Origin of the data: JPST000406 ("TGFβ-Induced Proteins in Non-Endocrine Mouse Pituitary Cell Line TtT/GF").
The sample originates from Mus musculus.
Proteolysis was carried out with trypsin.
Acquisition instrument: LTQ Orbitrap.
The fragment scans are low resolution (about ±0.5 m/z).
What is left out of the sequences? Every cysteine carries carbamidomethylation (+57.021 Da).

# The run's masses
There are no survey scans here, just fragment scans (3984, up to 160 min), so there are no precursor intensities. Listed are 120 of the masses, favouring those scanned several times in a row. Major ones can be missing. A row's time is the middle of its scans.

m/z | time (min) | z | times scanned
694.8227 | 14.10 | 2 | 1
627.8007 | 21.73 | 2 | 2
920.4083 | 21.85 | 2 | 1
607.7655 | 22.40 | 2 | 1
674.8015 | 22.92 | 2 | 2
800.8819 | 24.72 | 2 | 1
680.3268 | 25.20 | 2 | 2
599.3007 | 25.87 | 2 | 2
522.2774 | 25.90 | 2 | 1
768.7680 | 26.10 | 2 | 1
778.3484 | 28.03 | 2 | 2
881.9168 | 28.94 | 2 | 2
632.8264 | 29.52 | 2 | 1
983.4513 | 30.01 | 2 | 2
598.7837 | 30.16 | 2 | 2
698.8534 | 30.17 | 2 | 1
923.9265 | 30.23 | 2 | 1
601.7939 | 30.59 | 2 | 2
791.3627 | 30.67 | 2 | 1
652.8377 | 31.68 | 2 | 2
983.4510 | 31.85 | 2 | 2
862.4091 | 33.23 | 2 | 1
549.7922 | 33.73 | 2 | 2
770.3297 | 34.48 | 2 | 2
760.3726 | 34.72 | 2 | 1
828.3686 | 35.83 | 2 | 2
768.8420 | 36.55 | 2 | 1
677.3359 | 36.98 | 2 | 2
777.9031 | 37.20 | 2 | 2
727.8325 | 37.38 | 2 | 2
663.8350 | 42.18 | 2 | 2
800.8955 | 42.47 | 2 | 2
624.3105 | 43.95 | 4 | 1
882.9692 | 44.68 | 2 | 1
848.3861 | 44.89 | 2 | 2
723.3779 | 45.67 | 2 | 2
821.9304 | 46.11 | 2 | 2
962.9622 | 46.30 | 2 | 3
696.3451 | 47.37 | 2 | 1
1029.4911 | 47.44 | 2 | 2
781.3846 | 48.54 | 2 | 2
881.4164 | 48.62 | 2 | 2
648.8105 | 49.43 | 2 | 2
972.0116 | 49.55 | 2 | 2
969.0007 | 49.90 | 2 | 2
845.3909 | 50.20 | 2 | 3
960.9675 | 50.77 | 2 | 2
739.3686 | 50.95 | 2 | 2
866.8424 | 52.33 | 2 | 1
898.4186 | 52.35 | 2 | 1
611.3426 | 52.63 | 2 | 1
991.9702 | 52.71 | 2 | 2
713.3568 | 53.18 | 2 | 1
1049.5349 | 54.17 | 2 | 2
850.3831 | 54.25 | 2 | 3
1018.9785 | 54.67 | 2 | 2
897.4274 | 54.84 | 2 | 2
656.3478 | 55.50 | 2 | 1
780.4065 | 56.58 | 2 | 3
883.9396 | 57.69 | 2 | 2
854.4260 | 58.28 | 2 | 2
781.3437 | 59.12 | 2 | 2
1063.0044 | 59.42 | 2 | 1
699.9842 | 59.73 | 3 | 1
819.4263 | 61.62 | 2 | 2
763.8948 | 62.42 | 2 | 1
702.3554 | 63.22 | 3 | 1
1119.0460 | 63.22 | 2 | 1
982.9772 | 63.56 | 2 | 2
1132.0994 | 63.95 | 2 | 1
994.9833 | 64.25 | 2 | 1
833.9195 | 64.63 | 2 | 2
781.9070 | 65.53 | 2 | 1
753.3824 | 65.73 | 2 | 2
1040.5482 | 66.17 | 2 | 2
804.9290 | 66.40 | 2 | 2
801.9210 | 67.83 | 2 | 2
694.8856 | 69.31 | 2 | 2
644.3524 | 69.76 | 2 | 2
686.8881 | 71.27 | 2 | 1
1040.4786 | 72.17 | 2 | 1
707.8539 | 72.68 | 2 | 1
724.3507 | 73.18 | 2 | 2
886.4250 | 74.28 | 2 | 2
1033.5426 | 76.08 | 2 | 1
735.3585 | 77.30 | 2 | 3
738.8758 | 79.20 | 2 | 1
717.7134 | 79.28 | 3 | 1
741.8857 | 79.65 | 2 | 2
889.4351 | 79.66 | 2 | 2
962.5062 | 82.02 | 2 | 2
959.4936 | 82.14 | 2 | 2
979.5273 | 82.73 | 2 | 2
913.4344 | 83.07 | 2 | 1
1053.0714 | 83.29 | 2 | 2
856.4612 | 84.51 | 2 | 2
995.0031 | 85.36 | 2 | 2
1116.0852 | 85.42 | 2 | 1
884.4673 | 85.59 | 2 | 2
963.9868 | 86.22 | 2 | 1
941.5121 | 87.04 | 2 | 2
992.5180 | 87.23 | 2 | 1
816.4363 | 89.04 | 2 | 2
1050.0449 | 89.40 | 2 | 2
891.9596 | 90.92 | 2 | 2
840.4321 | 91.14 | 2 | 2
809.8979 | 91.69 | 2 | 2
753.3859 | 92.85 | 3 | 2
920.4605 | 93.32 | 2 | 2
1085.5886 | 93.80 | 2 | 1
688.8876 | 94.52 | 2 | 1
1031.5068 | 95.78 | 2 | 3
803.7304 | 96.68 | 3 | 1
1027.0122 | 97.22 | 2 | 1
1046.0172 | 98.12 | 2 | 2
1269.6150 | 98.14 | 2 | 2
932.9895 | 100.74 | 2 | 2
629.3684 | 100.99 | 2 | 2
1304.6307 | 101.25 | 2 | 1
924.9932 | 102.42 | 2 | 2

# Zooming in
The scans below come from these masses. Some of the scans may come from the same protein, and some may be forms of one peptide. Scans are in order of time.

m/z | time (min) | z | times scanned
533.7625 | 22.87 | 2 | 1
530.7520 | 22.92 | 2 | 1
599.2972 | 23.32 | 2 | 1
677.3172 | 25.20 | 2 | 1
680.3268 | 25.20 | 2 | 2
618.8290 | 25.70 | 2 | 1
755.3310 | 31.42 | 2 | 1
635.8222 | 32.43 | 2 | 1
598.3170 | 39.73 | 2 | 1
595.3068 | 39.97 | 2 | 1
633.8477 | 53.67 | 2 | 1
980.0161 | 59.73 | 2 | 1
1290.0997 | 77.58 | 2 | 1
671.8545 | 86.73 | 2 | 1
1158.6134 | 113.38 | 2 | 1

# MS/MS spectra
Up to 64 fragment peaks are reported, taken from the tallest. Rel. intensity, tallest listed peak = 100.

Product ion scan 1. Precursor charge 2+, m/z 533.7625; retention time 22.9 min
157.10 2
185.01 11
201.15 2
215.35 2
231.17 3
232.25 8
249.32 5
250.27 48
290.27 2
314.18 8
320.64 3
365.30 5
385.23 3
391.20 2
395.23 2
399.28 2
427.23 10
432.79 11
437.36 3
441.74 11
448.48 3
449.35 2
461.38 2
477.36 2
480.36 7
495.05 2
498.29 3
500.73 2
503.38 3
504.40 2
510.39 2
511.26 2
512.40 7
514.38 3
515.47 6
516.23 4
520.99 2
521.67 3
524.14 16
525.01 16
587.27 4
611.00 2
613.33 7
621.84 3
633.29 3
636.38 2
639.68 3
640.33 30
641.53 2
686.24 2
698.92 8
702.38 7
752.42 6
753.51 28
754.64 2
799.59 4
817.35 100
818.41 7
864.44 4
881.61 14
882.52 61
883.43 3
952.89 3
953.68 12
Labelled peaks: 250.27 y2 +PK[Label:13C(6)]; 365.30 y3 +D; 480.36 y4 +D; 640.33 y5 +C; 753.51 y6 +L; 882.52 y7 +E; 441.74 y7^2; 953.68 y8 +A; 477.36 y8^2; 185.01 b2 +IA; 314.18 b3 +E; 427.23 b4 +L; 587.27 b5 +C; 702.38 b6 +D; 817.35 b7 +D; 864.44 y7-18; 432.79 y7-18^2; 525.01 p-18^2; 754.64 y6 M+1; 818.41 b7 M+1; 883.43 y7 M+1
Possible identities: {"IAELCDDPK[Label:13C(6)]": 0.99}
From: Vinculin (Vcl, Q64727)

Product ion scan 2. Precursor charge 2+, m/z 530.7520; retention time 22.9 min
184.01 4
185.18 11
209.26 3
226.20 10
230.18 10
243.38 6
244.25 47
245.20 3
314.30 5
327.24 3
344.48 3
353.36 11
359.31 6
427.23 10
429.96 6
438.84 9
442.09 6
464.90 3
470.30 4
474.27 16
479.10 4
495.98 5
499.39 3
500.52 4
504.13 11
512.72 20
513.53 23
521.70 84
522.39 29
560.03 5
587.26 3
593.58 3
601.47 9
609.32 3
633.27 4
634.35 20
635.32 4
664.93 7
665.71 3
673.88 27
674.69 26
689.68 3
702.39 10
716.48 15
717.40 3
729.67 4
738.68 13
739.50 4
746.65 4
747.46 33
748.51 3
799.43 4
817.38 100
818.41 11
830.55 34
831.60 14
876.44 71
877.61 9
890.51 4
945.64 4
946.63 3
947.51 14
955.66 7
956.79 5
Relative to scan 1, this peptide measures about 6.02 Da lighter. Recurring here: that scan's b2, b3, b4, b5, b6 and b7. Moved by the same mass: scan 1's y2 to 244.25, y3 to 359.31, y4 to 474.27, y5 to 634.35, y6 to 747.46.
Labelled peaks: 244.25 y2 +PK; 359.31 y3 +D; 474.27 y4 +D; 634.35 y5 +C; 747.46 y6 +L; 876.44 y7 +E; 438.84 y7^2; 947.51 y8 +A; 185.18 b2 +IA; 314.30 b3 +E; 427.23 b4 +L; 587.26 b5 +C; 702.39 b6 +D; 817.38 b7 +D; 226.20 y2-18; 799.43 b7-18; 521.70 p-18^2; 635.32 y5 M+1; 748.51 y6 M+1; 818.41 b7 M+1; 877.61 y7 M+1
Possible identities: {"IAELCDDPK": 0.99}
From: Vinculin (Vcl, Q64727)

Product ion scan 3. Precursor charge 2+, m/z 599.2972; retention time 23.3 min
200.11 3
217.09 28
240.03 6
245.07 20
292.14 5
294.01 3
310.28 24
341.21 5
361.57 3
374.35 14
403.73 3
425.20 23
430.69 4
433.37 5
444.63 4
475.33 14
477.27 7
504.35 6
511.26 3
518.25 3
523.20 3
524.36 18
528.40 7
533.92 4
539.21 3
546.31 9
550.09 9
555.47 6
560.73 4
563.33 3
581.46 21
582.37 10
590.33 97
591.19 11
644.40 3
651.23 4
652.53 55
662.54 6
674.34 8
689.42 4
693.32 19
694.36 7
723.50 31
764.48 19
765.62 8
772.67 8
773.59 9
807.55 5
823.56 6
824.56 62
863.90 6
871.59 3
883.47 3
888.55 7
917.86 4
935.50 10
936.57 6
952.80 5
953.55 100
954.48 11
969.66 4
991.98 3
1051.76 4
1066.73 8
Labelled peaks: 310.28 y2 +ER[Label:13C(6)]; 425.20 y3 +D; 524.36 y4 +V; 652.53 y5 +Q; 723.50 y6 +A; 824.56 y7 +T; 953.55 y8 +E; 1066.73 y9 +I; 533.92 y9^2; 245.07 b2 +MI; 374.35 b3 +E; 475.33 b4 +T; 546.31 b5 +A; 674.34 b6 +Q; 773.59 b7 +V; 888.55 b8 +D; 807.55 y7-17; 935.50 y8-18; 528.40 b5-18; 871.59 b8-17; 217.09 a2; 590.33 p-18^2; 954.48 y8 M+1
Possible identities: {"MIETAQVDER[Label:13C(6)]": 0.99}
From: Ras-related protein Rab-21 (Rab21, P35282)

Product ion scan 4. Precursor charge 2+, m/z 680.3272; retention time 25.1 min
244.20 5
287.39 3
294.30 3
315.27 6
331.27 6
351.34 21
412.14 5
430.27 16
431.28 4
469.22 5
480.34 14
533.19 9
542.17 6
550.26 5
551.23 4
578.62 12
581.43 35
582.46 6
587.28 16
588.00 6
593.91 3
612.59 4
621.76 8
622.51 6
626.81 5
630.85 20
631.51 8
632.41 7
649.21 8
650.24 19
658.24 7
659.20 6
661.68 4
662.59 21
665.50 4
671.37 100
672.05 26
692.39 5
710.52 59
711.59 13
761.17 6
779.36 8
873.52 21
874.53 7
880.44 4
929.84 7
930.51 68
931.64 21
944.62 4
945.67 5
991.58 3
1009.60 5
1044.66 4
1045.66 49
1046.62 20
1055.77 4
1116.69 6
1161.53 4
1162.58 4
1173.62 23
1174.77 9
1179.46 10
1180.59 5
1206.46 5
Labelled peaks: 294.30 y2 +IR[Label:13C(6)]; 351.34 y3 +G; 480.34 y4 +E; 581.43 y5 +T; 710.52 y6 +E; 873.52 y7 +Y; 930.51 y8 +G; 1045.66 y9 +D; 1116.69 y10 +A; 1173.62 y11 +G; 587.28 y11^2; 630.85 y12^2 +S; 244.20 b3 +VSG; 315.27 b4 +A; 430.27 b5 +D; 650.24 b7 +GY; 779.36 b8 +E; 880.44 b9 +T; 1009.60 b10 +E; 1179.46 b12 +GI; 692.39 y6-18; 469.22 b6-18; 991.58 b10-18; 1161.53 b12-18; 287.39 a4; 671.37 p-18^2; 431.28 b5 M+1; 582.46 y5 M+1; 711.59 y6 M+1; 874.53 y7 M+1; 931.64 y8 M+1; 1046.62 y9 M+1; 1162.58 b12-18 M+1; 1174.77 y11 M+1; 1180.59 b12 M+1
Possible identities: {"VSGADGYETEGIR[Label:13C(6)]": 0.99}
From: DNA replication licensing factor MCM6 (Mcm6, P97311)

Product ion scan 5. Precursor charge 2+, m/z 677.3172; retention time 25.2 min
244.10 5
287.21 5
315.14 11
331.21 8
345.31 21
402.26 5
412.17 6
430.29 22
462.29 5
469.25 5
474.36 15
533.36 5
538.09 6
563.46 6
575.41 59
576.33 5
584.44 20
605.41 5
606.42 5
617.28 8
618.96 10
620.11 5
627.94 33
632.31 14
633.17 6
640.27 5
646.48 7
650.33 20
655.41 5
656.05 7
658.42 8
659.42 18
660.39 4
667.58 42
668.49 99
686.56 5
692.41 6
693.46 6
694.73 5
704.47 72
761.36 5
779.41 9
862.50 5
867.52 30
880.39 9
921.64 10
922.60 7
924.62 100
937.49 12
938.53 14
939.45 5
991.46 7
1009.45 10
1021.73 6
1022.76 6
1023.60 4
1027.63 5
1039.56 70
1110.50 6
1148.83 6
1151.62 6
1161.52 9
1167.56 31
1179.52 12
Against scan 4, this peptide measures about 6.02 Da lighter. The peaks in common include scan 4's b4, b5, b7, b8, b9, b10 and b12. Shifted by that mass: that scan's y3 to 345.31, y4 to 474.36, y5 to 575.41, y6 to 704.47, y7 to 867.52.
Labelled peaks: 345.31 y3 +GIR; 474.36 y4 +E; 575.41 y5 +T; 704.47 y6 +E; 867.52 y7 +Y; 924.62 y8 +G; 1039.56 y9 +D; 1110.50 y10 +A; 1167.56 y11 +G; 584.44 y11^2; 627.94 y12^2 +S; 315.14 b4; 430.29 b5 +D; 650.33 b7 +GY; 779.41 b8 +E; 880.39 b9 +T; 1009.45 b10 +E; 1179.52 b12 +GI; 618.96 y12-18^2; 412.17 b5-18; 469.25 b6-18; 632.31 b7-18; 761.36 b8-18; 862.50 b9-18; 991.46 b10-18; 1161.52 b12-18; 287.21 a4; 402.26 a5; 1151.62 a12; 668.49 p-18^2; 576.33 y5 M+1; 633.17 b7-18 M+1
Possible identities: {"VSGADGYETEGIR": 0.99}
From: DNA replication licensing factor MCM6 (Mcm6, P97311)

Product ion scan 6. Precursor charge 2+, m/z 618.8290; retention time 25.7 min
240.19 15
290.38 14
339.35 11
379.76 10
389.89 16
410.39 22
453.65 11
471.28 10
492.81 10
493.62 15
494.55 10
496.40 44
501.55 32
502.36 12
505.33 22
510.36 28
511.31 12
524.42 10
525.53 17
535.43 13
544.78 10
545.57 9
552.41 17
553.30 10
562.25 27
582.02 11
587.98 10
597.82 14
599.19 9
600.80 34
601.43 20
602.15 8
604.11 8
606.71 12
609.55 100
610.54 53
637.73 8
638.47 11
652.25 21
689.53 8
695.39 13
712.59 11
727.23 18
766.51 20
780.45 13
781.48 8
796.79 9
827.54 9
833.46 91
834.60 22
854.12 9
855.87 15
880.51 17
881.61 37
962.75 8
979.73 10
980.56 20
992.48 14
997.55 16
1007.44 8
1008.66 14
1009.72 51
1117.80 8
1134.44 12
Labelled peaks: 240.19 y2 +SK[Label:13C(6)]; 339.35 y3 +V; 410.39 y4 +A; 525.53 y5 +D; 638.47 y6 +L; 766.51 y7 +Q; 881.61 y8 +D; 1009.72 y9 +Q; 505.33 y9^2; 471.28 b4; 712.59 b6 +QL; 827.54 b7 +D; 997.55 b9 +AV; 496.40 y9-18^2; 880.51 b8-18; 980.56 b9-17; 609.55 p-18^2
Possible identities: {"LNQDQLDAVSK[Label:13C(6)]": 0.99}
From: Caprin-1 (Caprin1, Q60865)

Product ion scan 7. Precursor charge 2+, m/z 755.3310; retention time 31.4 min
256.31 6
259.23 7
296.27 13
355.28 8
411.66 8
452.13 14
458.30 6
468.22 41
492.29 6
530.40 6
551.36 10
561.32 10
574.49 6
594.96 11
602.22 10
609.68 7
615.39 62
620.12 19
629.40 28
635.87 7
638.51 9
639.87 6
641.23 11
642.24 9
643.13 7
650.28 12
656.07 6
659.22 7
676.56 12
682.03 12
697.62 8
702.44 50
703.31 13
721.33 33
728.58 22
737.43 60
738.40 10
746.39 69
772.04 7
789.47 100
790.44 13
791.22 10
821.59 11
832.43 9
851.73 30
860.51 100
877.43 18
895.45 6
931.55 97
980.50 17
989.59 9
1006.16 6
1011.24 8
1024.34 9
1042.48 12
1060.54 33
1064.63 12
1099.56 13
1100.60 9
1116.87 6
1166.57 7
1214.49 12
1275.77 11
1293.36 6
Labelled peaks: 296.27 y2 +DR[Label:13C(6)]; 468.22 y4 +GD; 615.39 y5 +F; 702.44 y6 +S; 789.47 y7 +S; 860.51 y8 +A; 931.55 y9 +A; 1060.54 y10 +E; 594.96 y11^2 +Q; 1275.77 y12 +S; 638.51 y12^2; 682.03 y13^2 +S; 650.28 b6; 721.33 b7 +A; 895.45 b9 +SS; 1042.48 b10 +F; 1099.56 b11 +G; 1214.49 b12 +D; 629.40 y12-18^2; 561.32 b5-18; 877.43 b9-18; 551.36 a5; 746.39 p-18^2; 703.31 y6 M+1; 1100.60 b11 M+1
Possible identities: {"FSSQEAASSFGDDR[Label:13C(6)]": 0.99}
From: Propionyl-CoA carboxylase alpha chain, mitochondrial (Pcca, Q91ZA3)

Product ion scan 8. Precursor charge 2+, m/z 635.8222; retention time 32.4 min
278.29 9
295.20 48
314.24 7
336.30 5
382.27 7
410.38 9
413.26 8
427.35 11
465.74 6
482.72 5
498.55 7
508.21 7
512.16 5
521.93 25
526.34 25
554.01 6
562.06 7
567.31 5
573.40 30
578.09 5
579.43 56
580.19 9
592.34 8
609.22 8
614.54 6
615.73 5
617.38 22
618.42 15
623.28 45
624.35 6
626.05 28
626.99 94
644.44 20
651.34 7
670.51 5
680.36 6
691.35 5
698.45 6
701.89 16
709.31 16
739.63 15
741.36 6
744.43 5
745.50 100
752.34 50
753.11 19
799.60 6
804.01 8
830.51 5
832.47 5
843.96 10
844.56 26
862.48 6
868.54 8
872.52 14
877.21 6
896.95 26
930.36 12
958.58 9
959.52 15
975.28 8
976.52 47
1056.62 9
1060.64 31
Labelled peaks: 295.20 y2 +NR[Label:13C(6)]; 410.38 y3 +D; 573.40 y4 +Y; 644.44 y5 +A; 745.50 y6 +T; 844.56 y7 +V; 959.52 y8 +D; 1060.64 y9 +T; 579.43 y10^2 +P; 427.35 b4; 526.34 b5 +V; 698.45 b7 +TA; 976.52 b9 +YD; 278.29 y2-17; 521.93 y9-18^2; 958.58 b9-18; 670.51 a7; 626.99 p-18^2
Possible identities: {"LPTDVTAYDNR[Label:13C(6)]": 0.99}
From: NudC domain-containing protein 1 (Nudcd1, Q6PIP5)

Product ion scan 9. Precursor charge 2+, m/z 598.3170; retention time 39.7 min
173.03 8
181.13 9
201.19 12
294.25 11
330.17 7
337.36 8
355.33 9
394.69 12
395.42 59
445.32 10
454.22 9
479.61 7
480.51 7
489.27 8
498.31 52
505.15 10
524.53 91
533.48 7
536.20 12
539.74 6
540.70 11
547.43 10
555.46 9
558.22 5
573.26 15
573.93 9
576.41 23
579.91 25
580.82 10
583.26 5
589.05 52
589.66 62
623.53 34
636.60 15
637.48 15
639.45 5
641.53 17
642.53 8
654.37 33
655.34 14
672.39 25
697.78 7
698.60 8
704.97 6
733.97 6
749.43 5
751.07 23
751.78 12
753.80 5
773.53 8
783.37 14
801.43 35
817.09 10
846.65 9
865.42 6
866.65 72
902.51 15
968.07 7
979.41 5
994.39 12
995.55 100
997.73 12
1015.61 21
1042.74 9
Labelled peaks: 181.13 y1 +R[Label:13C(6)]; 294.25 y2 +L; 395.42 y3 +T; 524.53 y4 +E; 623.53 y5 +V; 866.65 y7 +DQ; 995.55 y8 +E; 498.31 y8^2; 201.19 b2 +SL; 330.17 b3 +E; 445.32 b4 +D; 573.26 b5 +Q; 672.39 b6 +V; 801.43 b7 +E; 902.51 b8 +T; 1015.61 b9 +L; 654.37 b6-18; 783.37 b7-18; 173.03 a2; 773.53 a7; 589.66 p-18^2
Possible identities: {"SLEDQVETLR[Label:13C(6)]": 0.99}
From: Glucosidase 2 subunit beta (Prkcsh, O08795)

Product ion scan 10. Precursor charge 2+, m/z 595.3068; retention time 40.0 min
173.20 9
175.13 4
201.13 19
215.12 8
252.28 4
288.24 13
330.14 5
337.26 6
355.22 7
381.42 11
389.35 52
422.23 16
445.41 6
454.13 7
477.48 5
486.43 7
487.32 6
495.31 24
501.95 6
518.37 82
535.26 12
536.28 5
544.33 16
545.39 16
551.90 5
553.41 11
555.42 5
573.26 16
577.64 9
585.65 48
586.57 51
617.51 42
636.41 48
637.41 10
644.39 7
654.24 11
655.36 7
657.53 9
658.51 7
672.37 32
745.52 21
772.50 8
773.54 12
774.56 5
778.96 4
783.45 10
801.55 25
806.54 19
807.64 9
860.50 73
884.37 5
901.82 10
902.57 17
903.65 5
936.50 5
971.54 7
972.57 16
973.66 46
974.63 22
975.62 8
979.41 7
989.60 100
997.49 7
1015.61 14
Relative to scan 9, the neutral mass is about 6.02 Da lighter. Recurring here: that scan's b2, b3, b4, b5, b6, b7, b8 and b9. Shifted by that mass: that scan's y1 to 175.13, y2 to 288.24, y3 to 389.35, y4 to 518.37, y5 to 617.51.
Labelled peaks: 175.13 y1 +R; 288.24 y2 +L; 389.35 y3 +T; 518.37 y4 +E; 617.51 y5 +V; 745.52 y6 +Q; 860.50 y7 +D; 989.60 y8 +E; 495.31 y8^2; 551.90 y9^2 +L; 201.13 b2 +SL; 330.14 b3 +E; 445.41 b4 +D; 573.26 b5 +Q; 672.37 b6 +V; 801.55 b7 +E; 902.57 b8 +T; 1015.61 b9 +L; 971.54 y8-18; 972.57 y8-17; 555.42 b5-18; 783.45 b7-18; 997.49 b9-18; 173.20 a2; 545.39 a5; 644.39 a6; 586.57 p-18^2; 903.65 b8 M+1
Possible identities: {"SLEDQVETLR": 0.99}
From: Glucosidase 2 subunit beta (Prkcsh, O08795)

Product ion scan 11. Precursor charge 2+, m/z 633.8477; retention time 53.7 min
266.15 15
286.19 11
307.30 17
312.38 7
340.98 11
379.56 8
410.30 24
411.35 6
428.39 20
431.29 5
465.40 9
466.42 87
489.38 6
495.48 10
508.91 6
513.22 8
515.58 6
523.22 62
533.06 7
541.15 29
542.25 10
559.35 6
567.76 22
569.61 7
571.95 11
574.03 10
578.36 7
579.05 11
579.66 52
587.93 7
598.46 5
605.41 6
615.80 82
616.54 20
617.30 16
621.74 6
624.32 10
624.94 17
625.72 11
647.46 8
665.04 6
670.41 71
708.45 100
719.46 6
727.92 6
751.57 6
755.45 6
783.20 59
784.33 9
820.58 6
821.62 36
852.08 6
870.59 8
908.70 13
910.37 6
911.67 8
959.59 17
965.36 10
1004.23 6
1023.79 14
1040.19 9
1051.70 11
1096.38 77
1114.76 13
Labelled peaks: 266.15 y2 +IK[Label:13C(6)]; 379.56 y3 +L; 466.42 y4 +S; 579.66 y5 +I; 708.45 y6 +E; 821.62 y7 +L; 908.70 y8 +S; 1023.79 y9 +D; 569.61 y10^2 +N; 559.35 b5; 1114.76 b10; 428.39 b4-18; 670.41 b6-18; 870.59 b8-18; 624.94 p-18^2
Possible identities: {"ENDSLEISLIK[Label:13C(6)]": 0.99}
From: NudC domain-containing protein 1 (Nudcd1, Q6PIP5)

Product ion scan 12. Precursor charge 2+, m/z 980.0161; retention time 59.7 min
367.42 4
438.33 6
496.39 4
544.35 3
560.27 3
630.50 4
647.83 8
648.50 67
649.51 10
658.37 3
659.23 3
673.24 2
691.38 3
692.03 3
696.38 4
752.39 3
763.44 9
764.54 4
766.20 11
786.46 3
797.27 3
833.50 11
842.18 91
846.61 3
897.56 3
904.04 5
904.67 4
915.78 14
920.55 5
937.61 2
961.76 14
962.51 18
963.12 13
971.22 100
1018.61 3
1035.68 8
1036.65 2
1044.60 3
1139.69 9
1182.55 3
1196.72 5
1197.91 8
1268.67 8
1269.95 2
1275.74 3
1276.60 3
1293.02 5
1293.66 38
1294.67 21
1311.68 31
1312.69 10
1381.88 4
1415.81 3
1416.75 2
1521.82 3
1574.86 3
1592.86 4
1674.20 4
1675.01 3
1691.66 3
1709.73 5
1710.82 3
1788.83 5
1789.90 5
Labelled peaks: 367.42 y3 +VDK[Label:13C(6)]; 438.33 y4 +A; 648.50 y6 +PL; 763.44 y7 +D; 897.56 y8 +K[Label:13C(6)]; 1139.69 y10 +NQ; 1268.67 y11 +E; 1381.88 y12 +L; 842.18 y15^2 +PGF; 915.78 y16^2 +F; 691.38 b6; 1196.72 b10; 1311.68 b11 +D; 1521.82 b13 +PL; 1592.86 b14 +A; 904.04 b16^2 +VD; 630.50 y6-18; 560.27 b5-18; 673.24 b6-18; 1044.60 b9-18; 1293.66 b11-18; 1574.86 b14-18; 971.22 p-18^2; 649.51 y6 M+1; 764.54 y7 M+1; 1312.69 b11 M+1
Possible identities: {"EFPGFLENQK[Label:13C(6)]DPLAVDK[Label:13C(6)]": 0.99}
From: Protein S100-A10 (S100a10, P08207)

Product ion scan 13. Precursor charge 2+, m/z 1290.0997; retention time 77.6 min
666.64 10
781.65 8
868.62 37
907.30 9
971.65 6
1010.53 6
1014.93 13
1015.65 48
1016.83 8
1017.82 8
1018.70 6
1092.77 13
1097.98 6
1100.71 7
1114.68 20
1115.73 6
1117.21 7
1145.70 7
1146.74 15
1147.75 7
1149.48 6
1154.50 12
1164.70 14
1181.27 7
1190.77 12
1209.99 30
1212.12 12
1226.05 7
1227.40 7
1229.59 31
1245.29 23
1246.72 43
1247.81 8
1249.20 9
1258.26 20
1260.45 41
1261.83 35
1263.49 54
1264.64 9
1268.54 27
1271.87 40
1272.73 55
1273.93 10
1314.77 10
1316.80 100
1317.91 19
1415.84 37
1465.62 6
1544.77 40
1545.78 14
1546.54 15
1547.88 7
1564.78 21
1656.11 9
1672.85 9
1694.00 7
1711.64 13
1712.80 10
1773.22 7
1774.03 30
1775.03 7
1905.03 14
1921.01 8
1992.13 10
Labelled peaks: 666.64 y6; 781.65 y7 +D; 868.62 y8 +S; 1015.65 y9 +F; 1114.68 y10 +V; 1229.59 y11 +D; 1316.80 y12 +S; 1415.84 y13 +V; 1544.77 y14 +E; 1672.85 y15 +Q; 1774.03 y16 +T; 1905.03 y17 +M; 1117.21 y20^2 +QEA; 1190.77 y21^2 +M[Oxidation]; 1164.70 b10; 1263.49 b11 +V; 1465.62 b13 +SD; 1564.78 b14 +V; 1547.88 b14-17; 1016.83 y9 M+1; 1115.73 y10 M+1; 1264.64 b11 M+1; 1317.91 y12 M+1; 1545.78 y14 M+1; 1775.03 y16 M+1
Possible identities: {"AQM[Oxidation]QEAMTQEVSDVFSDTTTPIK[Label:13C(6)]": 0.75, "AQMQEAM[Oxidation]TQEVSDVFSDTTTPIK[Label:13C(6)]": 0.25}
These differ only in where the modification sits.
From: Vinculin (Vcl, Q64727)

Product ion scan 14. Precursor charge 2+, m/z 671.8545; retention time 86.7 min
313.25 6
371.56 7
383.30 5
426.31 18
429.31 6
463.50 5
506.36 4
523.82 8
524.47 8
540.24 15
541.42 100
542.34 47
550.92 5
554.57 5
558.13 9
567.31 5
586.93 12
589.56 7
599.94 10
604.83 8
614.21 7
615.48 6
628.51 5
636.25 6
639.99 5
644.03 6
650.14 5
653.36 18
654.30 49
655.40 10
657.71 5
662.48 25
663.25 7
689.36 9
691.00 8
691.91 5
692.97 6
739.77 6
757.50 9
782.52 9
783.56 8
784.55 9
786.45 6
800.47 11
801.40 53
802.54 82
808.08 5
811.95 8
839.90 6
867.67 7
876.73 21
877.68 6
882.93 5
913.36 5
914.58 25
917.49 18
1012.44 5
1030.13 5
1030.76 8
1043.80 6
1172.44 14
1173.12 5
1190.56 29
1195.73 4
Labelled peaks: 313.25 y2 +CK[Label:13C(6)]; 426.31 y3 +L; 541.42 y4 +D; 654.30 y5 +L; 801.40 y6 +F; 914.58 y7 +L; 586.93 y9^2 +EE; 429.31 b4; 689.36 b6 +LF; 802.54 b7 +L; 917.49 b8 +D; 1190.56 b10 +LC; 784.55 b7-18; 655.40 y5 M+1
Possible identities: {"GIEELFLDLCK[Label:13C(6)]": 0.99}
From: Ras-related protein Rab-21 (Rab21, P35282)

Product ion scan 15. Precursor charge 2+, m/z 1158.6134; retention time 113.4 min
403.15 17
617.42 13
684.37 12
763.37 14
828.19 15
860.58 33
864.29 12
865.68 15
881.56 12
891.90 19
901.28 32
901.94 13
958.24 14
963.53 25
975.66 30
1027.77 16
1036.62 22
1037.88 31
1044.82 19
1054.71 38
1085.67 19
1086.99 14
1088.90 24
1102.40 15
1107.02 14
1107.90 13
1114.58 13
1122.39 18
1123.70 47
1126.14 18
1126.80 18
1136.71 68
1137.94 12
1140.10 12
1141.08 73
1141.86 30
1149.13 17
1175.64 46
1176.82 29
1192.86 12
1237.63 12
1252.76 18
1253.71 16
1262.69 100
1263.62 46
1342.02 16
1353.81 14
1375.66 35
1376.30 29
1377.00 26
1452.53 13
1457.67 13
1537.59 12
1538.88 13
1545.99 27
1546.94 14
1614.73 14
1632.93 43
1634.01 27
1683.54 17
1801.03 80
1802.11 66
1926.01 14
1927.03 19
Labelled peaks: 617.42 y5; 860.58 y7 +QD; 975.66 y8 +D; 1088.90 y9 +L; 1175.64 y10 +S; 1262.69 y11 +S; 1375.66 y12 +L; 1545.99 y14 +GL; 1632.93 y15 +S; 1801.03 y17 +PA; 901.28 y17^2; 1037.88 y19^2 +CL; 1102.40 y20^2 +E; 403.15 b3 +IEC; 684.37 b6 +LPA; 1054.71 b10; 1342.02 b13 +SSL; 1926.01 b18; 1036.62 b10-18; 1123.70 b11-18; 1176.82 y10 M+1; 1263.62 y11 M+1; 1546.94 y14 M+1; 1634.01 y15 M+1; 1802.11 y17 M+1; 1927.03 b18 M+1
Possible identities: {"IECLPASGLLSSLDQDLLMLK": 0.99}
From: Oxysterol-binding protein-related protein 11 (Osbpl11, Q8CI95)

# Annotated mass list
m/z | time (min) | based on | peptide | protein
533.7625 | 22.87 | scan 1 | IAELCDDPK[Label:13C(6)] | Vcl
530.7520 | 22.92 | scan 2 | IAELCDDPK | Vcl
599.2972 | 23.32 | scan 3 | MIETAQVDER[Label:13C(6)] | Rab21
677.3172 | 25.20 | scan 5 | VSGADGYETEGIR | Mcm6
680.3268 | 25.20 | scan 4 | VSGADGYETEGIR[Label:13C(6)] | Mcm6
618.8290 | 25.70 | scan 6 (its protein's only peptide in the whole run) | LNQDQLDAVSK[Label:13C(6)] | Caprin1 (rests on one peptide)
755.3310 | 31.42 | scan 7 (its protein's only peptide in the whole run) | FSSQEAASSFGDDR[Label:13C(6)] | Pcca (rests on one peptide)
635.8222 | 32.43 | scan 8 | LPTDVTAYDNR[Label:13C(6)] | Nudcd1
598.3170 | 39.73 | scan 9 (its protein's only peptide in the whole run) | SLEDQVETLR[Label:13C(6)] | Prkcsh (rests on one peptide)
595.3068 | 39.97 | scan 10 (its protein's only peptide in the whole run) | SLEDQVETLR | Prkcsh (rests on one peptide)
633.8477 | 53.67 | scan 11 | ENDSLEISLIK[Label:13C(6)] | Nudcd1
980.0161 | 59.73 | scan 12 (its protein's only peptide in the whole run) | EFPGFLENQK[Label:13C(6)]DPLAVDK[Label:13C(6)] | S100a10 (rests on one peptide)
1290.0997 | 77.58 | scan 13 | AQM[Oxidation]QEAMTQEVSDVFSDTTTPIK[Label:13C(6)] (site uncertain) | Vcl
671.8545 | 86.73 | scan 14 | GIEELFLDLCK[Label:13C(6)] | Rab21
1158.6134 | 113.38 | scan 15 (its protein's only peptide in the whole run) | IECLPASGLLSSLDQDLLMLK | Osbpl11 (rests on one peptide)

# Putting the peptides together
- Scans 1, 2 and 13: 2 peptides of Vinculin (Vcl, Q64727). These scans cover residues 418-426 and 585-607 of its 1066 residues.
- Scans 3 and 14: 2 peptides of Ras-related protein Rab-21 (Rab21, P35282). These scans cover residues 166-176 and 178-187 of its 222 residues.
- Scans 8 and 11: 2 peptides of NudC domain-containing protein 1 (Nudcd1, Q6PIP5). These scans cover residues 103-113 and 339-349 of its 582 residues.